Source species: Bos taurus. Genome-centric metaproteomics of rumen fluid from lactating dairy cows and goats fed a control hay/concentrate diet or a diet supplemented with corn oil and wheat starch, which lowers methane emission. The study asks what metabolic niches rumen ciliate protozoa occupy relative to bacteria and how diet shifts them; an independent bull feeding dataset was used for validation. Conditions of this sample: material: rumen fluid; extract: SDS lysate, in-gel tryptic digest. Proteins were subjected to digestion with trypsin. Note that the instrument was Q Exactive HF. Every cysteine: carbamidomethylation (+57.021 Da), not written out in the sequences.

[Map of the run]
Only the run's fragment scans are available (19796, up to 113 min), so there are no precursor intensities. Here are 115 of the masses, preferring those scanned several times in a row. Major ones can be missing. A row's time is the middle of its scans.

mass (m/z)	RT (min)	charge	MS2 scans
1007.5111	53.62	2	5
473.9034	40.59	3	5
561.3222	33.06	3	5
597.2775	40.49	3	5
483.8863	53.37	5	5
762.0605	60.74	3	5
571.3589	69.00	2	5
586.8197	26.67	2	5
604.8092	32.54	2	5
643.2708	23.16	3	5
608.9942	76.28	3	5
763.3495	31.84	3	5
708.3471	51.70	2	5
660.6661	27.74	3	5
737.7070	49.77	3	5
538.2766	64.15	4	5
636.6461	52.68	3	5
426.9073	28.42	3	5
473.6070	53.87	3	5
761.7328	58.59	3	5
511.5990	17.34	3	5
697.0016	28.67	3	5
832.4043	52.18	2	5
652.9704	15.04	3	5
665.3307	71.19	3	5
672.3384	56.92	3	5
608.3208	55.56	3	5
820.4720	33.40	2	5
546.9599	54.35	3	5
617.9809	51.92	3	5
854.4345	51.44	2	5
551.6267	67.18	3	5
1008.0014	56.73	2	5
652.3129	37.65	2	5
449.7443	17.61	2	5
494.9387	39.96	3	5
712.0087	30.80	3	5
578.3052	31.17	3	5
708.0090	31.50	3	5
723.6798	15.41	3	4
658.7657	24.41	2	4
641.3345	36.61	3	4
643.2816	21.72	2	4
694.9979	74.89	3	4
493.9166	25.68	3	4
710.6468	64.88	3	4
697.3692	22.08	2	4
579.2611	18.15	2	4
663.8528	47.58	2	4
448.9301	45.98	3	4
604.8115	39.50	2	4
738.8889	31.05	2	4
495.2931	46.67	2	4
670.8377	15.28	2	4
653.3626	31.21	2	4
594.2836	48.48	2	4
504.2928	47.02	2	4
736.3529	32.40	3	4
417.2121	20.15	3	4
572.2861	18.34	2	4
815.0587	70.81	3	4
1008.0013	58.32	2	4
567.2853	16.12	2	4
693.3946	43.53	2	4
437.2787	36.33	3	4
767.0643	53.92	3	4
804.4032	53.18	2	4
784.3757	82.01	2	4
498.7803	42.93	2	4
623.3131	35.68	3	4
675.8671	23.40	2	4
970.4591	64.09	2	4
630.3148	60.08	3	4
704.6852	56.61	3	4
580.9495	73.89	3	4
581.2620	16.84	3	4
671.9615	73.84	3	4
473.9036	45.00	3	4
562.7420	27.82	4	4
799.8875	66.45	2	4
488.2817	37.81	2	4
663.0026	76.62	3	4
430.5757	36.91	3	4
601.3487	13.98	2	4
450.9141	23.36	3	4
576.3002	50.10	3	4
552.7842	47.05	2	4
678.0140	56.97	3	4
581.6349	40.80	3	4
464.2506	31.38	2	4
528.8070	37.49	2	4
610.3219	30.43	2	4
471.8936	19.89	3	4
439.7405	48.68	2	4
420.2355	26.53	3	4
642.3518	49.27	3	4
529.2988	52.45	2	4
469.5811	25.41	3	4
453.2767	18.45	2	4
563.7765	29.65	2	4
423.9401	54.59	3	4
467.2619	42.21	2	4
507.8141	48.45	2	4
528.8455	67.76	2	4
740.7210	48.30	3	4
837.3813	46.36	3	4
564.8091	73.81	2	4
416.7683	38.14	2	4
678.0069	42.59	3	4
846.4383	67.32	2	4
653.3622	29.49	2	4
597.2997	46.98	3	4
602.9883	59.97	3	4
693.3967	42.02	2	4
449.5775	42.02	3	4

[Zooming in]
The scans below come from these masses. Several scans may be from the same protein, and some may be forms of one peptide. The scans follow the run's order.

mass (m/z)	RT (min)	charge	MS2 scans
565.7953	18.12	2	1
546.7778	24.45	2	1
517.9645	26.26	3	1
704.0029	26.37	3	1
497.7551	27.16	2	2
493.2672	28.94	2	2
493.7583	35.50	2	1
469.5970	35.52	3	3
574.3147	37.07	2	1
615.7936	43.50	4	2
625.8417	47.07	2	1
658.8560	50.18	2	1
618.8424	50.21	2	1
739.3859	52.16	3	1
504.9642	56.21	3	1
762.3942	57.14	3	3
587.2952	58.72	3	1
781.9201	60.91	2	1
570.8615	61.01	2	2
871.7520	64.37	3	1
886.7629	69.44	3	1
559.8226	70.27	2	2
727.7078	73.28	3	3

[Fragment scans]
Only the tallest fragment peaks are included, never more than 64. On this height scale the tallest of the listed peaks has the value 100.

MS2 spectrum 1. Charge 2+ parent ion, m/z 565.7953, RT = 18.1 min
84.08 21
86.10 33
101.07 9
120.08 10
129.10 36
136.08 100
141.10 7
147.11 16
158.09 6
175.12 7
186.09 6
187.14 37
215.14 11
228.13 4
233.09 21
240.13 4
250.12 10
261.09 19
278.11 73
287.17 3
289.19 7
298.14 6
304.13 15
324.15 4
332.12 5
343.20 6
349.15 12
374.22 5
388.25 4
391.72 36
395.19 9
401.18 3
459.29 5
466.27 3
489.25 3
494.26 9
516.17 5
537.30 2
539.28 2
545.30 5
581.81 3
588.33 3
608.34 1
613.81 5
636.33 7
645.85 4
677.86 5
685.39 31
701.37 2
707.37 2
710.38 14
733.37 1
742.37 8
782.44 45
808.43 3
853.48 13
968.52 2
Labelled peaks: 136.08 = imm(Y), 278.11 = b2, 782.44 = y8, 129.10 = y1-H2O, 391.72 = y8²⁺, 685.39 = y7, 84.08 = imm(K-NH3), 261.09 = b2-NH3, 147.11 = y1, 853.48 = y9, 349.15 = b3, 250.12 = a2, 494.26 = internal-PPEAV, 395.19 = internal-APPE, 289.19 = y3, 298.14 = internal-PEA, 158.09 = internal-NA-CO, 186.09 = internal-NA, 343.20 = y7²⁺, 332.12 = b3-NH3, 459.29 = y5, 324.15 = internal-PPE, 388.25 = y4, 588.33 = y6, 539.28 = internal-PEAVAA
Candidate: YNAPPEAVAAK
Est. probability: 99%
Source protein: Secretoglobin family 1D member (SCGB1D, A0JNP2)

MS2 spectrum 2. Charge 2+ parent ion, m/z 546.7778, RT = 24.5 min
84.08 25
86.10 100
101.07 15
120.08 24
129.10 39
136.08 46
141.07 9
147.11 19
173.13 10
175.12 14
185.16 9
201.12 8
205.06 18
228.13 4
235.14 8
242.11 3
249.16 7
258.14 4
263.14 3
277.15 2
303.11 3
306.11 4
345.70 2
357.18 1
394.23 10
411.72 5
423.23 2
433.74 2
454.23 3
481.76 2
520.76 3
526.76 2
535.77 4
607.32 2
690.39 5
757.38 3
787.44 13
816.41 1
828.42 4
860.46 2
Labelled peaks: 120.08 = imm(F), 205.06 = b2, 175.12 = y1, 787.44 = y7, 394.23 = y7²⁺, 141.07 = b2-CH4SO, 690.39 = y6, 306.11 = b3, 242.11 = b3-CH4SO, 345.70 = y6²⁺, 423.23 = y3
Candidate: M[+15.9949]GTPPAVFTR
Est. probability: 98%
Source protein: Peptidase S1 domain-containing protein (LOC505658, A0AAA9TPH0)

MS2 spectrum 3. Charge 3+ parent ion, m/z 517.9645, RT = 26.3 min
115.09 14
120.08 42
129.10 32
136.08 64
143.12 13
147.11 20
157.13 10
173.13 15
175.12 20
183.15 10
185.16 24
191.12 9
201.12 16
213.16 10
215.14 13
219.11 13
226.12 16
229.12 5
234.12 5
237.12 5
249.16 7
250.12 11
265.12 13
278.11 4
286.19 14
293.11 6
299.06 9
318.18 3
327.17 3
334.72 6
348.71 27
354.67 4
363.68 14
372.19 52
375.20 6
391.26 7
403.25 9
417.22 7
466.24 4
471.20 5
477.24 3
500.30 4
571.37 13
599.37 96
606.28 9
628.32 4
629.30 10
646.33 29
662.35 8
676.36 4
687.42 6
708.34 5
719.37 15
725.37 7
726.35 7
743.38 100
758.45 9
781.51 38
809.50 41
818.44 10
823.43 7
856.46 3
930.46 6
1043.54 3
Labelled peaks: 743.38 = y6, 599.37 = b5, 372.19 = y6²⁺, 120.08 = imm(F), 809.50 = b7, 781.51 = a7, 646.33 = y5, 348.71 = b6²⁺, 175.12 = y1, 226.12 = internal-PQ, 363.68 = y6-NH3²⁺, 571.37 = a5, 629.30 = y5-NH3, 403.25 = b3, 417.22 = y3, 726.35 = y6-NH3, 725.37 = y6-H2O, 628.32 = y5-H2O, 500.30 = b4, 327.17 = internal-PQT, 856.46 = y7
Candidate: FVRPVPLPQTQNR
Est. probability: 99%
Source protein: Peptidase S1 domain-containing protein (LOC505658, A0AAA9TPH0)

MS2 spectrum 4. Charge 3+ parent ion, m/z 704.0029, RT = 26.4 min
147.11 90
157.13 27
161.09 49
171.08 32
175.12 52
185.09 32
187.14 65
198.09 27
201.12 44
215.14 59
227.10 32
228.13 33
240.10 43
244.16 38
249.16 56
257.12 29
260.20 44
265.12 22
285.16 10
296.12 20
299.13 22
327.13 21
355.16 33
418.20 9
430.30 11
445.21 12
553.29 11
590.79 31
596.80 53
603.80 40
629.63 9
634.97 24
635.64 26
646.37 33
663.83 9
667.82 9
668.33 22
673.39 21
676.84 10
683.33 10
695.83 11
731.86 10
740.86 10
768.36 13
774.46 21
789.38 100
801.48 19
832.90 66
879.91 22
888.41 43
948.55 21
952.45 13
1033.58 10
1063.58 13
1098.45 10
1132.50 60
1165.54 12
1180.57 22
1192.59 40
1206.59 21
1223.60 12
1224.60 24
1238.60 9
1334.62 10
Labelled peaks: 789.38 = y13²⁺, 147.11 = y1, 832.90 = y14²⁺, 187.14 = y3²⁺, 161.09 = a2, 260.20 = y2, 888.41 = y15-NH3²⁺, 603.80 = y10-NH3²⁺, 355.16 = internal-PEQ, 227.10 = internal-PE, 185.09 = internal-SP, 171.08 = b2-H2O, 257.12 = internal-QQ, 1224.60 = y10 13C, 299.13 = b3-H2O, 668.33 = y11-NH3²⁺ 13C, 1206.59 = y10-NH3, 673.39 = y6, 948.55 = y8, 801.48 = y7, 1063.58 = y9, 952.45 = y16-NH3²⁺, 1223.60 = y10, 445.21 = b4, 430.30 = y4, 731.86 = y12-H2O²⁺, 1334.62 = y11-NH3, 740.86 = y12²⁺, 285.16 = internal-NGL, 667.82 = y11-NH3²⁺
Candidate: TSQQSPEQCDFKENGLLK as its M+1 isotope
Est. probability: 99%
Source protein: Cathelicidin-5 (CATHL5, P54229)

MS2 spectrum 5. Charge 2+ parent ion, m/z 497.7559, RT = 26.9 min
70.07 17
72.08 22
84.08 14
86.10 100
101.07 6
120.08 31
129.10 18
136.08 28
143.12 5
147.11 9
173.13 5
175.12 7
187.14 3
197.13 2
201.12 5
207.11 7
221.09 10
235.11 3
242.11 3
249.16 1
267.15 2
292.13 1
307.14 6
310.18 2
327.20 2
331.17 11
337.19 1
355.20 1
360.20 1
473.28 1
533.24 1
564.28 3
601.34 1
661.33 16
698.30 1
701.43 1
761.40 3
Labelled peaks: 86.10 = imm(L/I), 136.08 = imm(Y), 129.10 = y1-H2O, 70.07 = imm(P), 661.33 = y6, 84.08 = imm(K-NH3), 331.17 = y6²⁺, 221.09 = b2, 147.11 = y1, 307.14 = y2, 173.13 = internal-SI-CO, 201.12 = internal-SI, 564.28 = y5, 242.11 = internal-PGS, 355.20 = internal-IPGS
Candidate: YGIPGSICK
Est. probability: 99%
Source protein: Placenta associated 8 A (PLAC8A, Q56JW2)

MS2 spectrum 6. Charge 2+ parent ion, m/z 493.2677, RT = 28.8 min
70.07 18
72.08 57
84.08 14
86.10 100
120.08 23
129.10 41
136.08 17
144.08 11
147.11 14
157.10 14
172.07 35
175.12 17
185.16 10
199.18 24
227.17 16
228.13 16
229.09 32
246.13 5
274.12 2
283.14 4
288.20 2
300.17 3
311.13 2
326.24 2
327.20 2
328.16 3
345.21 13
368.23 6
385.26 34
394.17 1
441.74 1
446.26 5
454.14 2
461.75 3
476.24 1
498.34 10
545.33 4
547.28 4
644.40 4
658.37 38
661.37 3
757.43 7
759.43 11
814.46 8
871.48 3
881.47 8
Labelled peaks: 86.10 = imm(L/I), 72.08 = imm(V), 658.37 = y5, 172.07 = b2, 385.26 = y3, 229.09 = b3, 70.07 = imm(P), 175.12 = y1, 144.08 = a2, 498.34 = y4, 814.46 = y7, 757.43 = y6, 368.23 = y3-NH3, 246.13 = internal-CI-CO, 328.16 = b4, 300.17 = a4, 871.48 = y8, 274.12 = internal-CI, 311.13 = b4-NH3, 288.20 = y2
Candidate: NGGVCIPIR
Est. probability: 99%
Source protein: Beta-defensin 13 (DEFB13, P46171) (or a close relative)
Probable co-eluting peptide: GVALVVTPTK, charge 2, m/z 492.81; its peaks: 147.11 = y1, 157.10 = b2, 228.13 = b3, 345.21 = y3, 446.26 = y4, 545.33 = y5, 644.40 = y6

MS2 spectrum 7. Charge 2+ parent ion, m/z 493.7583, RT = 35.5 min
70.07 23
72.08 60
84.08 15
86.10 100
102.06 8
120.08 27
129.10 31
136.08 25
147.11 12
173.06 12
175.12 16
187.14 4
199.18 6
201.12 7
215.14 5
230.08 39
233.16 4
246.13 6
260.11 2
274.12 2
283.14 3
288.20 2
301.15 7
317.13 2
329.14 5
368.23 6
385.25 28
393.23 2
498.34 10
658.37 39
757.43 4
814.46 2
Compared with scan 6, this peptide measures about 0.98 Da heavier. The peaks in common include scan 6's y1, y2, y3, y4, y5, y6 and y7. Moved by the same mass: scan 6's b2 to 173.06, b3 to 230.08, b4 to 329.14.
Labelled peaks: 86.10 = imm(L/I), 72.08 = imm(V), 230.08 = b3, 658.37 = y5, 385.25 = y3, 70.07 = imm(P), 175.12 = y1, 173.06 = b2, 498.34 = y4, 301.15 = a4, 246.13 = internal-CI-CO, 368.23 = y3-NH3, 329.14 = b4, 757.43 = y6, 814.46 = y7, 260.11 = internal-VC, 274.12 = internal-CI, 288.20 = y2, 317.13 = internal-GVC
Candidate: N[+0.9840]GGVCIPIR
Est. probability: 98%
Source protein: Beta-defensin 13 (DEFB13, P46171) (or a close relative)

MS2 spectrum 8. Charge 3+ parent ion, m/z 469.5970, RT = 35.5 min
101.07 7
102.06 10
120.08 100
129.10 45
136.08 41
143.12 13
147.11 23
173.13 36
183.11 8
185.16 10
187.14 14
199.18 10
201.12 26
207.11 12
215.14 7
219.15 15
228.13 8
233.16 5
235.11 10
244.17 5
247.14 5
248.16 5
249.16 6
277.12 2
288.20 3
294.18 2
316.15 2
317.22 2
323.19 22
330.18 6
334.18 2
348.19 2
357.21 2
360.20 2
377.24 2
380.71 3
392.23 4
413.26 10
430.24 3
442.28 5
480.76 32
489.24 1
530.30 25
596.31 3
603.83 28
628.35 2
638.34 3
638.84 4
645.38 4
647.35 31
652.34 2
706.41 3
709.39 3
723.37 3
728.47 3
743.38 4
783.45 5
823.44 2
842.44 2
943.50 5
Labelled peaks: 120.08 = imm(F), 173.13 = a2, 480.76 = y8²⁺, 647.35 = y11²⁺, 603.83 = y10²⁺, 201.12 = b2, 530.30 = y9²⁺, 323.19 = y5²⁺, 219.15 = internal-FV-CO, 207.11 = internal-SF-CO, 235.11 = internal-SF, 183.11 = b2-H2O, 228.13 = internal-NL, 330.18 = b3-H2O, 943.50 = y8-NH3, 247.14 = internal-FV, 743.38 = y6-NH3, 638.84 = y11-H2O²⁺ 13C, 645.38 = y5, 638.34 = y11-H2O²⁺, 430.24 = y7²⁺, 380.71 = y6²⁺, 628.35 = y5-NH3, 842.44 = y7-NH3, 348.19 = b3, 334.18 = internal-SFV, 316.15 = internal-TVD
Candidate: LSFVTVDSNLRR
Est. probability: 99%
Source protein: Alpha-2-macroglobulin (A2M, Q7SIH1)

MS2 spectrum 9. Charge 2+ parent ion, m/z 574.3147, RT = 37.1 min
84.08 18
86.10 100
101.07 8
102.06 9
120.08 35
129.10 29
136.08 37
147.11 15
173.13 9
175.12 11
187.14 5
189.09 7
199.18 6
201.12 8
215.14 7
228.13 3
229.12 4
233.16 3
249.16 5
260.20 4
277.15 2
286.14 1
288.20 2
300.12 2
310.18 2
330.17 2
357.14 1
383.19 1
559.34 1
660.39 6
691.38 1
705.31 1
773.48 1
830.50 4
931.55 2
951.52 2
Labelled peaks: 86.10 = imm(L/I), 129.10 = y1-H2O, 84.08 = imm(K-NH3), 147.11 = y1, 215.14 = internal-LT, 189.09 = a2, 660.39 = y6, 187.14 = internal-LT-CO, 260.20 = y2, 830.50 = y8, 931.55 = y9, 300.12 = b3-H2O, 773.48 = y7, 357.14 = b4-H2O, 559.34 = y5
Candidate: TDTGLTQ[+0.9840]GLLK
Est. probability: 95%
Source protein: Ropporin-1-like protein (ROPN1L, Q3T024)

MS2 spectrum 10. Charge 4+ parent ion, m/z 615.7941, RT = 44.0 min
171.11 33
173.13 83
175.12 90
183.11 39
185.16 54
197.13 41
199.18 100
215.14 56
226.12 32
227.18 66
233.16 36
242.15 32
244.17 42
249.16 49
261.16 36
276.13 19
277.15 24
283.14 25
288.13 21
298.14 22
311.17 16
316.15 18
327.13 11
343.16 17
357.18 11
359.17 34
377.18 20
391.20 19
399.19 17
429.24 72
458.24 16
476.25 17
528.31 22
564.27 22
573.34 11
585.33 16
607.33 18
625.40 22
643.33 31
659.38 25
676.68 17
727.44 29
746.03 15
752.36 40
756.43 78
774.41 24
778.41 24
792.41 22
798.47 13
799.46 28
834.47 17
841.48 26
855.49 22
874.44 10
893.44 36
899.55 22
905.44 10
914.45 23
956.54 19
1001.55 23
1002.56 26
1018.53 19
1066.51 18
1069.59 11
Labelled peaks: none made
Candidate: no confident match

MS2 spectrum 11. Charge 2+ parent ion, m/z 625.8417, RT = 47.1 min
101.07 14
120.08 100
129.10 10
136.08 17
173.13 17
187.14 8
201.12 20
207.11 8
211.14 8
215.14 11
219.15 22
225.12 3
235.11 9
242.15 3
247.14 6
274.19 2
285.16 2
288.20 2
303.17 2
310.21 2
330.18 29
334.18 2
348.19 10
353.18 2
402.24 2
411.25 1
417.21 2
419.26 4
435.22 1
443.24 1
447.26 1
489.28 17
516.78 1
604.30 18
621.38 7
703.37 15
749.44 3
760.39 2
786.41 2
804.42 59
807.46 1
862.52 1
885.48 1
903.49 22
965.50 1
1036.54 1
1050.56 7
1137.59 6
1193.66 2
Relative to scan 8, the neutral mass is about 156.10 Da lighter. The peaks in common include that scan's b2 and b3. Moved by the same mass: that scan's y5 to 489.28 (y4 here).
Labelled peaks: 120.08 = imm(F), 804.42 = y7, 330.18 = b3-H2O, 219.15 = internal-FV-CO, 903.49 = y8, 201.12 = b2, 604.30 = y5, 173.13 = a2, 489.28 = y4, 703.37 = y6, 348.19 = b3, 235.11 = internal-SF, 207.11 = internal-SF-CO, 1050.56 = y9, 1137.59 = y10, 247.14 = internal-FV, 419.26 = a4, 786.41 = y7-H2O, 334.18 = internal-SFV, 288.20 = y2, 402.24 = y3, 447.26 = b4, 516.78 = y9-H2O²⁺, 443.24 = y8-H2O²⁺, 435.22 = internal-SFVT, 885.48 = y8-H2O
Candidate: LSFVTVDSNLR
Est. probability: 99%
Source protein: Alpha-2-macroglobulin (A2M, Q7SIH1)

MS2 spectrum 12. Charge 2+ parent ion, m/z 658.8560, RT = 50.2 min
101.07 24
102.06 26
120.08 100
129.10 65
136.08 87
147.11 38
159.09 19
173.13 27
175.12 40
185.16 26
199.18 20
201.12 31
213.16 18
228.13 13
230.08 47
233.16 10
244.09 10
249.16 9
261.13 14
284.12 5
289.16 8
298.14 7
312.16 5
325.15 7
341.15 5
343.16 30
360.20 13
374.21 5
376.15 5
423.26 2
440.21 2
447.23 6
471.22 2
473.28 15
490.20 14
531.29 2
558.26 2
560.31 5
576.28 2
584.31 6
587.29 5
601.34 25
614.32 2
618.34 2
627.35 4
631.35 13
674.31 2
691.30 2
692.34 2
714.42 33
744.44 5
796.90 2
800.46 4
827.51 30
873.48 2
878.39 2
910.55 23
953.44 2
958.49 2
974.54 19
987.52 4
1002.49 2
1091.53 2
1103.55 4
Labelled peaks: 230.08 = b2, 175.12 = y1, 714.42 = y6, 827.51 = y7, 343.16 = b3, 601.34 = y5, 101.07 = imm(Q), 910.55 = y8-CH4SO, 974.54 = y8, 473.28 = y4, 490.20 = b4, 360.20 = y3, 289.16 = y2, 325.15 = b3-H2O, 584.31 = y5-NH3, 376.15 = internal-DIM[+15.9949], 374.21 = internal-IM[+15.9949]L
Candidate: NDIM[+15.9949]LLQLANR
Est. probability: 99%
Source protein: Peptidase S1 domain-containing protein (LOC505658, A0AAA9TPH0)

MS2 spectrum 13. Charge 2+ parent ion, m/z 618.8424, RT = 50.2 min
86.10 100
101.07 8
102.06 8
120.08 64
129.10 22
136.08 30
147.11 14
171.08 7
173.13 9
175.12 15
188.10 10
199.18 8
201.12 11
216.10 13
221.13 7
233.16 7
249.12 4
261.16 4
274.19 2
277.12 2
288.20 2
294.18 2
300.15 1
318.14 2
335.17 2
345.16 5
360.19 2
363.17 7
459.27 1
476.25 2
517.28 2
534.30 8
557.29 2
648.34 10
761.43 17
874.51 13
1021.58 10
Labelled peaks: 86.10 = imm(L/I), 136.08 = imm(Y), 761.43 = y6, 175.12 = y1, 648.34 = y5, 534.30 = y4, 360.19 = internal-PYV, 517.28 = y4-NH3, 476.25 = b4, 274.19 = y2
Candidate: KSPYLNPYVR
Est. probability: 90%
Source protein: Solute carrier family 4 member 11 (SLC4A11, A0A3Q1ND00)

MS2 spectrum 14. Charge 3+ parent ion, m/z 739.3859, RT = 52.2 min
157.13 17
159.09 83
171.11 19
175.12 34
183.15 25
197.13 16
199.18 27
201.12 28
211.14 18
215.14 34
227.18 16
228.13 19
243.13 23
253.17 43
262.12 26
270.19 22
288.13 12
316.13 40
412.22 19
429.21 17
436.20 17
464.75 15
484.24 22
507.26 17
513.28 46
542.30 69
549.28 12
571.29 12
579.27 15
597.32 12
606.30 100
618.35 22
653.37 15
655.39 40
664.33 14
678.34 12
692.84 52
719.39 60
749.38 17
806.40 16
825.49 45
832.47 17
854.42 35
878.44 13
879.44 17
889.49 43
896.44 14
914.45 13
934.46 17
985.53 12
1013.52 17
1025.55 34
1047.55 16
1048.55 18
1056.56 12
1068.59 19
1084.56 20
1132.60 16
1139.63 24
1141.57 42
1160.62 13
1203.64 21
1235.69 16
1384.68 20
Labelled peaks: 606.30 = y5, 159.09 = imm(W), 542.30 = y5-CH4SO, 719.39 = y6, 692.84 = b13²⁺, 825.49 = y8-CH4SO, 889.49 = y8, 253.17 = b2-NH3, 1141.57 = b11, 655.39 = y6-CH4SO, 175.12 = y1, 201.12 = internal-TV, 199.18 = internal-LI-CO, 1139.63 = y11-CH4SO, 270.19 = b2, 1203.64 = y11, 1084.56 = b10, 1384.68 = b13, 228.13 = internal-LN, 171.11 = internal-VA, 1068.59 = y10-CH4SO, 507.26 = b9²⁺, 749.38 = b14²⁺, 1013.52 = b9, 832.47 = y7, 436.20 = y3, 1132.60 = y10, 227.18 = internal-LI, 653.37 = b6, 664.33 = b12²⁺, 896.44 = b8-H2O, 914.45 = b8, 571.29 = b11²⁺, 985.53 = a9, 1056.56 = a10, 549.28 = y4
Candidate: LRPGTQCTVAGWGLIGLNM[+15.9949]R
Est. probability: 99%
Source protein: Peptidase S1 domain-containing protein (LOC505658, A0AAA9TPH0)

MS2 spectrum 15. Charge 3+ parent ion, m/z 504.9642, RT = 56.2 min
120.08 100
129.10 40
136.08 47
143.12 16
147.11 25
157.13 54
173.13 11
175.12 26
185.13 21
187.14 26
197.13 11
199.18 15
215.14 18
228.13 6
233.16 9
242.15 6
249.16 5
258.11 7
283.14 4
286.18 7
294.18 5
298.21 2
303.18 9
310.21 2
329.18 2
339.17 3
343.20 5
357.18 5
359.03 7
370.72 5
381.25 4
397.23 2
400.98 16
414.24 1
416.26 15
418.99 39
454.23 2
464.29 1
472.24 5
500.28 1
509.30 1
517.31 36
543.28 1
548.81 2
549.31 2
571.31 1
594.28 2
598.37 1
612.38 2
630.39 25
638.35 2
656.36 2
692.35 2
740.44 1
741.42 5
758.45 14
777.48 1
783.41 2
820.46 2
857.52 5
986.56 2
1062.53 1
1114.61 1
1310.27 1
Labelled peaks: 157.13 = a2, 517.31 = y4, 175.12 = y1, 630.39 = y5, 185.13 = b2, 416.26 = y3, 758.45 = y6, 303.18 = y2, 286.18 = b3, 343.20 = internal-TLQ, 357.18 = internal-QEV, 472.24 = internal-TLQE, 741.42 = y6-NH3, 370.72 = y6-H2O²⁺, 857.52 = y7, 381.25 = b4-H2O, 339.17 = internal-QEV-H2O, 986.56 = y8, 656.36 = b6, 612.38 = y5-H2O, 638.35 = b6-H2O, 548.81 = y9-H2O²⁺, 1114.61 = y9, 740.44 = y6-H2O, 500.28 = y4-NH3, 509.30 = b5-H2O
Candidate: AITLQEVQLTIQR
Est. probability: 99%
Source protein: a variant or close relative of Peptidase S1 domain-containing protein (LOC505658, A0AAA9TPH0)

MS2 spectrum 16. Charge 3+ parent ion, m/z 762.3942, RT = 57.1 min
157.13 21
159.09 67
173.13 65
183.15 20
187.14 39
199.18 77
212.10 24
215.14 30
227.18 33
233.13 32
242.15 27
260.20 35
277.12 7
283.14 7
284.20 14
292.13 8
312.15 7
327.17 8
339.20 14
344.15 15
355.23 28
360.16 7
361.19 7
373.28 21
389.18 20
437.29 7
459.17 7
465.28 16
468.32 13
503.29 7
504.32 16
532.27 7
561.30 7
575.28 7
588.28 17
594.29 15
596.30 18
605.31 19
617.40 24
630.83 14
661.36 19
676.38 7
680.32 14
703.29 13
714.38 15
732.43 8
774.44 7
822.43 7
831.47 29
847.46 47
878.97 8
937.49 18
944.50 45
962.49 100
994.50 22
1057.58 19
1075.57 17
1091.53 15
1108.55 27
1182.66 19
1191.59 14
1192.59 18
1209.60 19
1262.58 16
Labelled peaks: none made
Candidate: no confident match

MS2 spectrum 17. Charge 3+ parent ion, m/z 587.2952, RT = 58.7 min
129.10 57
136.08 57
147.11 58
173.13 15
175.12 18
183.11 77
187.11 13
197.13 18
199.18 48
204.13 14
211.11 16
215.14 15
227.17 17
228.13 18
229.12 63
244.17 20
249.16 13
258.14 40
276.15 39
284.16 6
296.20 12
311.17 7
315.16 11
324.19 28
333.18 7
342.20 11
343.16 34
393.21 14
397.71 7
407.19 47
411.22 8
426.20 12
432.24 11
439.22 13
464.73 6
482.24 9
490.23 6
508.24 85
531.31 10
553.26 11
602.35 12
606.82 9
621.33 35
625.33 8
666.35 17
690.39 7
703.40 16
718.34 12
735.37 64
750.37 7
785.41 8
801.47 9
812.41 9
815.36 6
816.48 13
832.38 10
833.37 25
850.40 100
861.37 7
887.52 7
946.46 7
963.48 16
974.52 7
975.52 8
Labelled peaks: none made
Candidate: unassigned

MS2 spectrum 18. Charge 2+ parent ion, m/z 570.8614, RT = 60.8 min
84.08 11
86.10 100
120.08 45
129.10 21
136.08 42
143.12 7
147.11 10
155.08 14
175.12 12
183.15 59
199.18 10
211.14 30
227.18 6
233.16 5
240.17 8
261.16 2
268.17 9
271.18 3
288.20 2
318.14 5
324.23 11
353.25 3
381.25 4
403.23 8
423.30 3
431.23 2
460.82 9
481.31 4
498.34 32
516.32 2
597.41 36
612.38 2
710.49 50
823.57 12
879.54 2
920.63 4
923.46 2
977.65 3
Labelled peaks: 86.10 = imm(L/I), 183.15 = internal-PI-CO, 710.49 = y6, 136.08 = imm(Y), 597.41 = y5, 498.34 = y4, 211.14 = internal-PI, 155.08 = internal-GP, 175.12 = y1, 823.57 = y7, 324.23 = internal-PII, 199.18 = internal-II-CO, 268.17 = internal-GPI, 460.82 = y8²⁺, 403.23 = a4, 227.18 = internal-II, 318.14 = b3, 920.63 = y8, 481.31 = y4-NH3, 381.25 = internal-GPII, 977.65 = y9, 271.18 = y2-NH3, 423.30 = internal-PIIV, 431.23 = b4, 288.20 = y2
Candidate: YGPIIVPIIR
Est. probability: 99%
Source protein: Cathelicidin-5 (CATHL5, P54229)

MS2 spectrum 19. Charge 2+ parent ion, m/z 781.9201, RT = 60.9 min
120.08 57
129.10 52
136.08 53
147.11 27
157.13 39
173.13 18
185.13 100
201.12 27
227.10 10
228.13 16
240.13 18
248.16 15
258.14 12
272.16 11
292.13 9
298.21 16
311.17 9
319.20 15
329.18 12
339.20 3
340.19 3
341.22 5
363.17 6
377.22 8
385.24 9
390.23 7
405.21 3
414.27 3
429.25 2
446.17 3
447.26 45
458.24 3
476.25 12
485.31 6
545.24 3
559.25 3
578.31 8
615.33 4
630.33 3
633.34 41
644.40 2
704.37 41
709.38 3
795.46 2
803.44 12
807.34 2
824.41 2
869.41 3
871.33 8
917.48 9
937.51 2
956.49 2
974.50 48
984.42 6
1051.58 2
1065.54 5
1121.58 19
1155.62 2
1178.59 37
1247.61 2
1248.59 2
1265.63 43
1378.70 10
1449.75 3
Labelled peaks: none made
Candidate: no peptide assigned

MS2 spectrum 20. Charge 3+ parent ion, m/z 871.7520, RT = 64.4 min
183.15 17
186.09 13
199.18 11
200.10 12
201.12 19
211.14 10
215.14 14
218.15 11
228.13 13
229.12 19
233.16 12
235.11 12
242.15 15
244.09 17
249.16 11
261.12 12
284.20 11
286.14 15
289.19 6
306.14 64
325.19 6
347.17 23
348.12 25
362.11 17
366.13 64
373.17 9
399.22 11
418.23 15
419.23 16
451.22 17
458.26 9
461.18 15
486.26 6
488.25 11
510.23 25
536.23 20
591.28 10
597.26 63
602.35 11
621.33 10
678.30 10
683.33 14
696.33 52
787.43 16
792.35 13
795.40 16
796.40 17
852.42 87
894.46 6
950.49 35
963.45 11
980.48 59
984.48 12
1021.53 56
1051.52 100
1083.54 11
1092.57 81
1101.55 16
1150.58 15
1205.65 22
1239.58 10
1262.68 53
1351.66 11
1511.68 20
Labelled peaks: 1051.52 = y10, 852.42 = y8, 306.14 = b3, 597.26 = y5, 980.48 = y9, 696.33 = y6, 510.23 = y4, 347.17 = y3, 1511.68 = y14, 362.11 = internal-CSN, 183.15 = internal-PL-CO, 796.40 = y7 13C, 1101.55 = b12, 795.40 = y7, 419.23 = b4, 1150.58 = y11, 286.14 = internal-LGD, 461.18 = internal-VCSN, 186.09 = internal-QG, 792.35 = b9, 200.10 = internal-AQ, 984.48 = b11-H2O, 1351.66 = y13, 1083.54 = b12-H2O, 963.45 = y9-NH3, 211.14 = internal-PL, 591.28 = b6, 678.30 = b7, 373.17 = internal-LGDS, 325.19 = internal-GGPL
Candidate: SAFLGDSGGPLVCSNVAQGVVSYGDR as its M+1 isotope
Est. probability: 99%
Source protein: Peptidase S1 domain-containing protein (LOC505658, A0AAA9TPH0)

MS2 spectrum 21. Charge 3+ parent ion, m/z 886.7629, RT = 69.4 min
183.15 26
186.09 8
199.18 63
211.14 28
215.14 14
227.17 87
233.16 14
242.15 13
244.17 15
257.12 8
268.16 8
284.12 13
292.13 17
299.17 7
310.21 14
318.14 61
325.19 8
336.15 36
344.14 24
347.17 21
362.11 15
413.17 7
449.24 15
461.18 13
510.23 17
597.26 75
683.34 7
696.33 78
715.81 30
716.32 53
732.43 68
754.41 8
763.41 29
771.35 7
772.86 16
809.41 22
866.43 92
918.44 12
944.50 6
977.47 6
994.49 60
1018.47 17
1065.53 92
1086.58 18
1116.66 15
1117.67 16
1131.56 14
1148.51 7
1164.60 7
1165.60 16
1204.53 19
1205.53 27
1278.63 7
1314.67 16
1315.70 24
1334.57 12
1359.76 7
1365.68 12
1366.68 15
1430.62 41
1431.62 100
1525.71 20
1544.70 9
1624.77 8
Labelled peaks: 1065.53 = y10, 866.43 = y8, 696.33 = y6, 597.26 = y5, 318.14 = b3-H2O, 994.49 = y9, 336.15 = b3, 809.41 = y7, 347.17 = y3, 1525.71 = y14, 510.23 = y4, 1165.60 = y11 13C, 1366.68 = y13 13C, 362.11 = internal-CSN, 449.24 = b4, 310.21 = internal-PLV, 1131.56 = b12, 461.18 = internal-VCSN, 1365.68 = y13, 268.16 = internal-GPL, 325.19 = internal-GGPL, 1624.77 = y15, 257.12 = internal-AQG, 683.34 = y13²⁺, 1164.60 = y11, 299.17 = internal-VAQ, 1278.63 = y12, 977.47 = y9-NH3
Candidate: STFLGDSGGPLVCSNVAQGIVSYGDR as its M+2 isotope
Est. probability: 99%
Source protein: a variant or close relative of Peptidase S1 domain-containing protein (LOC505658, A0AAA9TPH0)

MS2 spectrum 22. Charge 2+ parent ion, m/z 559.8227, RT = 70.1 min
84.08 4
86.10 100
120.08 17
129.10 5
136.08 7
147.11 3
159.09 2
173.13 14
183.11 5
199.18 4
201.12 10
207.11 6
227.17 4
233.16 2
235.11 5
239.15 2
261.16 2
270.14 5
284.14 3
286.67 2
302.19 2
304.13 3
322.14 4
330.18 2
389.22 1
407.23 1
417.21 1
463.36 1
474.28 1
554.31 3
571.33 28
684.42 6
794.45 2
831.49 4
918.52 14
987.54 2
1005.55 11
Labelled peaks: 86.10 = imm(L/I), 571.33 = y4, 120.08 = imm(F), 918.52 = y7, 173.13 = a2, 1005.55 = y8, 201.12 = b2, 684.42 = y5, 207.11 = internal-SF-CO, 235.11 = internal-SF, 270.14 = b3-H2O, 183.11 = b2-H2O, 322.14 = internal-SSF, 831.49 = y6, 554.31 = y4-NH3, 284.14 = internal-PW, 304.13 = internal-SSF-H2O, 159.09 = imm(W), 233.16 = internal-FL-CO, 261.16 = internal-FL, 987.54 = y8-H2O, 474.28 = y3, 417.21 = b4-H2O
Candidate: ISSFLPWIR
Est. probability: 99%
Source protein: Peptidase S1 domain-containing protein (LOC505658, A0AAA9TPH0)

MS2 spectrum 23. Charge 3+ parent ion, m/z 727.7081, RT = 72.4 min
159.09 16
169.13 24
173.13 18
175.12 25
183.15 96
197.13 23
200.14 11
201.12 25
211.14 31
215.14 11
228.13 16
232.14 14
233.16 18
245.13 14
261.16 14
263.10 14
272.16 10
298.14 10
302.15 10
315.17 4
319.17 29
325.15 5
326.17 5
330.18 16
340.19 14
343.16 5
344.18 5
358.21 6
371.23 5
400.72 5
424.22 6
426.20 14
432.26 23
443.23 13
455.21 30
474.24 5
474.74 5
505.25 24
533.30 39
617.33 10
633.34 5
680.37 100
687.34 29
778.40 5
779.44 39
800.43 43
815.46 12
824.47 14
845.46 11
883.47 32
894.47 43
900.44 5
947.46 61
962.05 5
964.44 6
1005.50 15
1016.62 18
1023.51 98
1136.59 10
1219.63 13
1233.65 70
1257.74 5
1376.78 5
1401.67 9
Labelled peaks: none made
Candidate: no reliable match

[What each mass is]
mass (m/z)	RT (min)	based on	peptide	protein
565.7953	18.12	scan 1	YNAPPEAVAAK	SCGB1D
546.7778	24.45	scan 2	M[+15.9949]GTPPAVFTR	Peptidase S1 domain-containing protein (A0AAA9TPH0)
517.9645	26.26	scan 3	FVRPVPLPQTQNR	Peptidase S1 domain-containing protein (A0AAA9TPH0)
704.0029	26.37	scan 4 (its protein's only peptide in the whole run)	TSQQSPEQCDFKENGLLK as its M+1 isotope	CATHL5 (rests on one peptide)
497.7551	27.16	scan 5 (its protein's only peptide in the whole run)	YGIPGSICK	PLAC8A (rests on one peptide)
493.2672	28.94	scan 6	NGGVCIPIR	DEFB13 (or a close relative)
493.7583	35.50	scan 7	N[+0.9840]GGVCIPIR	DEFB13 (or a close relative)
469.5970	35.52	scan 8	LSFVTVDSNLRR	A2M
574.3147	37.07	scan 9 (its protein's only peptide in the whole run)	TDTGLTQ[+0.9840]GLLK	ROPN1L (rests on one peptide)
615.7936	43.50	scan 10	unknown	-
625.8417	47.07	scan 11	LSFVTVDSNLR	A2M
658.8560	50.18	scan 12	NDIM[+15.9949]LLQLANR	Peptidase S1 domain-containing protein (A0AAA9TPH0)
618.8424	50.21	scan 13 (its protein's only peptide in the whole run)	KSPYLNPYVR	SLC4A11 (rests on one peptide)
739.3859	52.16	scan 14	LRPGTQCTVAGWGLIGLNM[+15.9949]R	Peptidase S1 domain-containing protein (A0AAA9TPH0)
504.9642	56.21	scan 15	AITLQEVQLTIQR	a variant or close relative of Peptidase S1 domain-containing protein (A0AAA9TPH0)
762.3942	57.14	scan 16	unknown	-
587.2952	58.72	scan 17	unknown	-
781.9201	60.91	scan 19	unknown	-
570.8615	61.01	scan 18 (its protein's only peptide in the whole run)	YGPIIVPIIR	CATHL5 (rests on one peptide)
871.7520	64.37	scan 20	SAFLGDSGGPLVCSNVAQGVVSYGDR as its M+1 isotope	Peptidase S1 domain-containing protein (A0AAA9TPH0)
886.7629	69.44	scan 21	STFLGDSGGPLVCSNVAQGIVSYGDR as its M+2 isotope	a variant or close relative of Peptidase S1 domain-containing protein (A0AAA9TPH0)
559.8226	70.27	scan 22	ISSFLPWIR	Peptidase S1 domain-containing protein (A0AAA9TPH0)
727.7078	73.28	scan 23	unknown	-

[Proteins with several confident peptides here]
- Scans 2, 3, 12, 14, 15, 20, 21 and 22: 8 peptides of Peptidase S1 domain-containing protein (LOC505658, A0AAA9TPH0) or of its close relatives.
- Scans 4 and 18: 2 peptides of Cathelicidin-5 (CATHL5, P54229). These scans cover residues 89-106 and 148-157 of its 159 residues.
- Scans 8 and 11: 2 peptides of Alpha-2-macroglobulin (A2M, Q7SIH1). These scans cover residues 350-361 of its 1510 residues.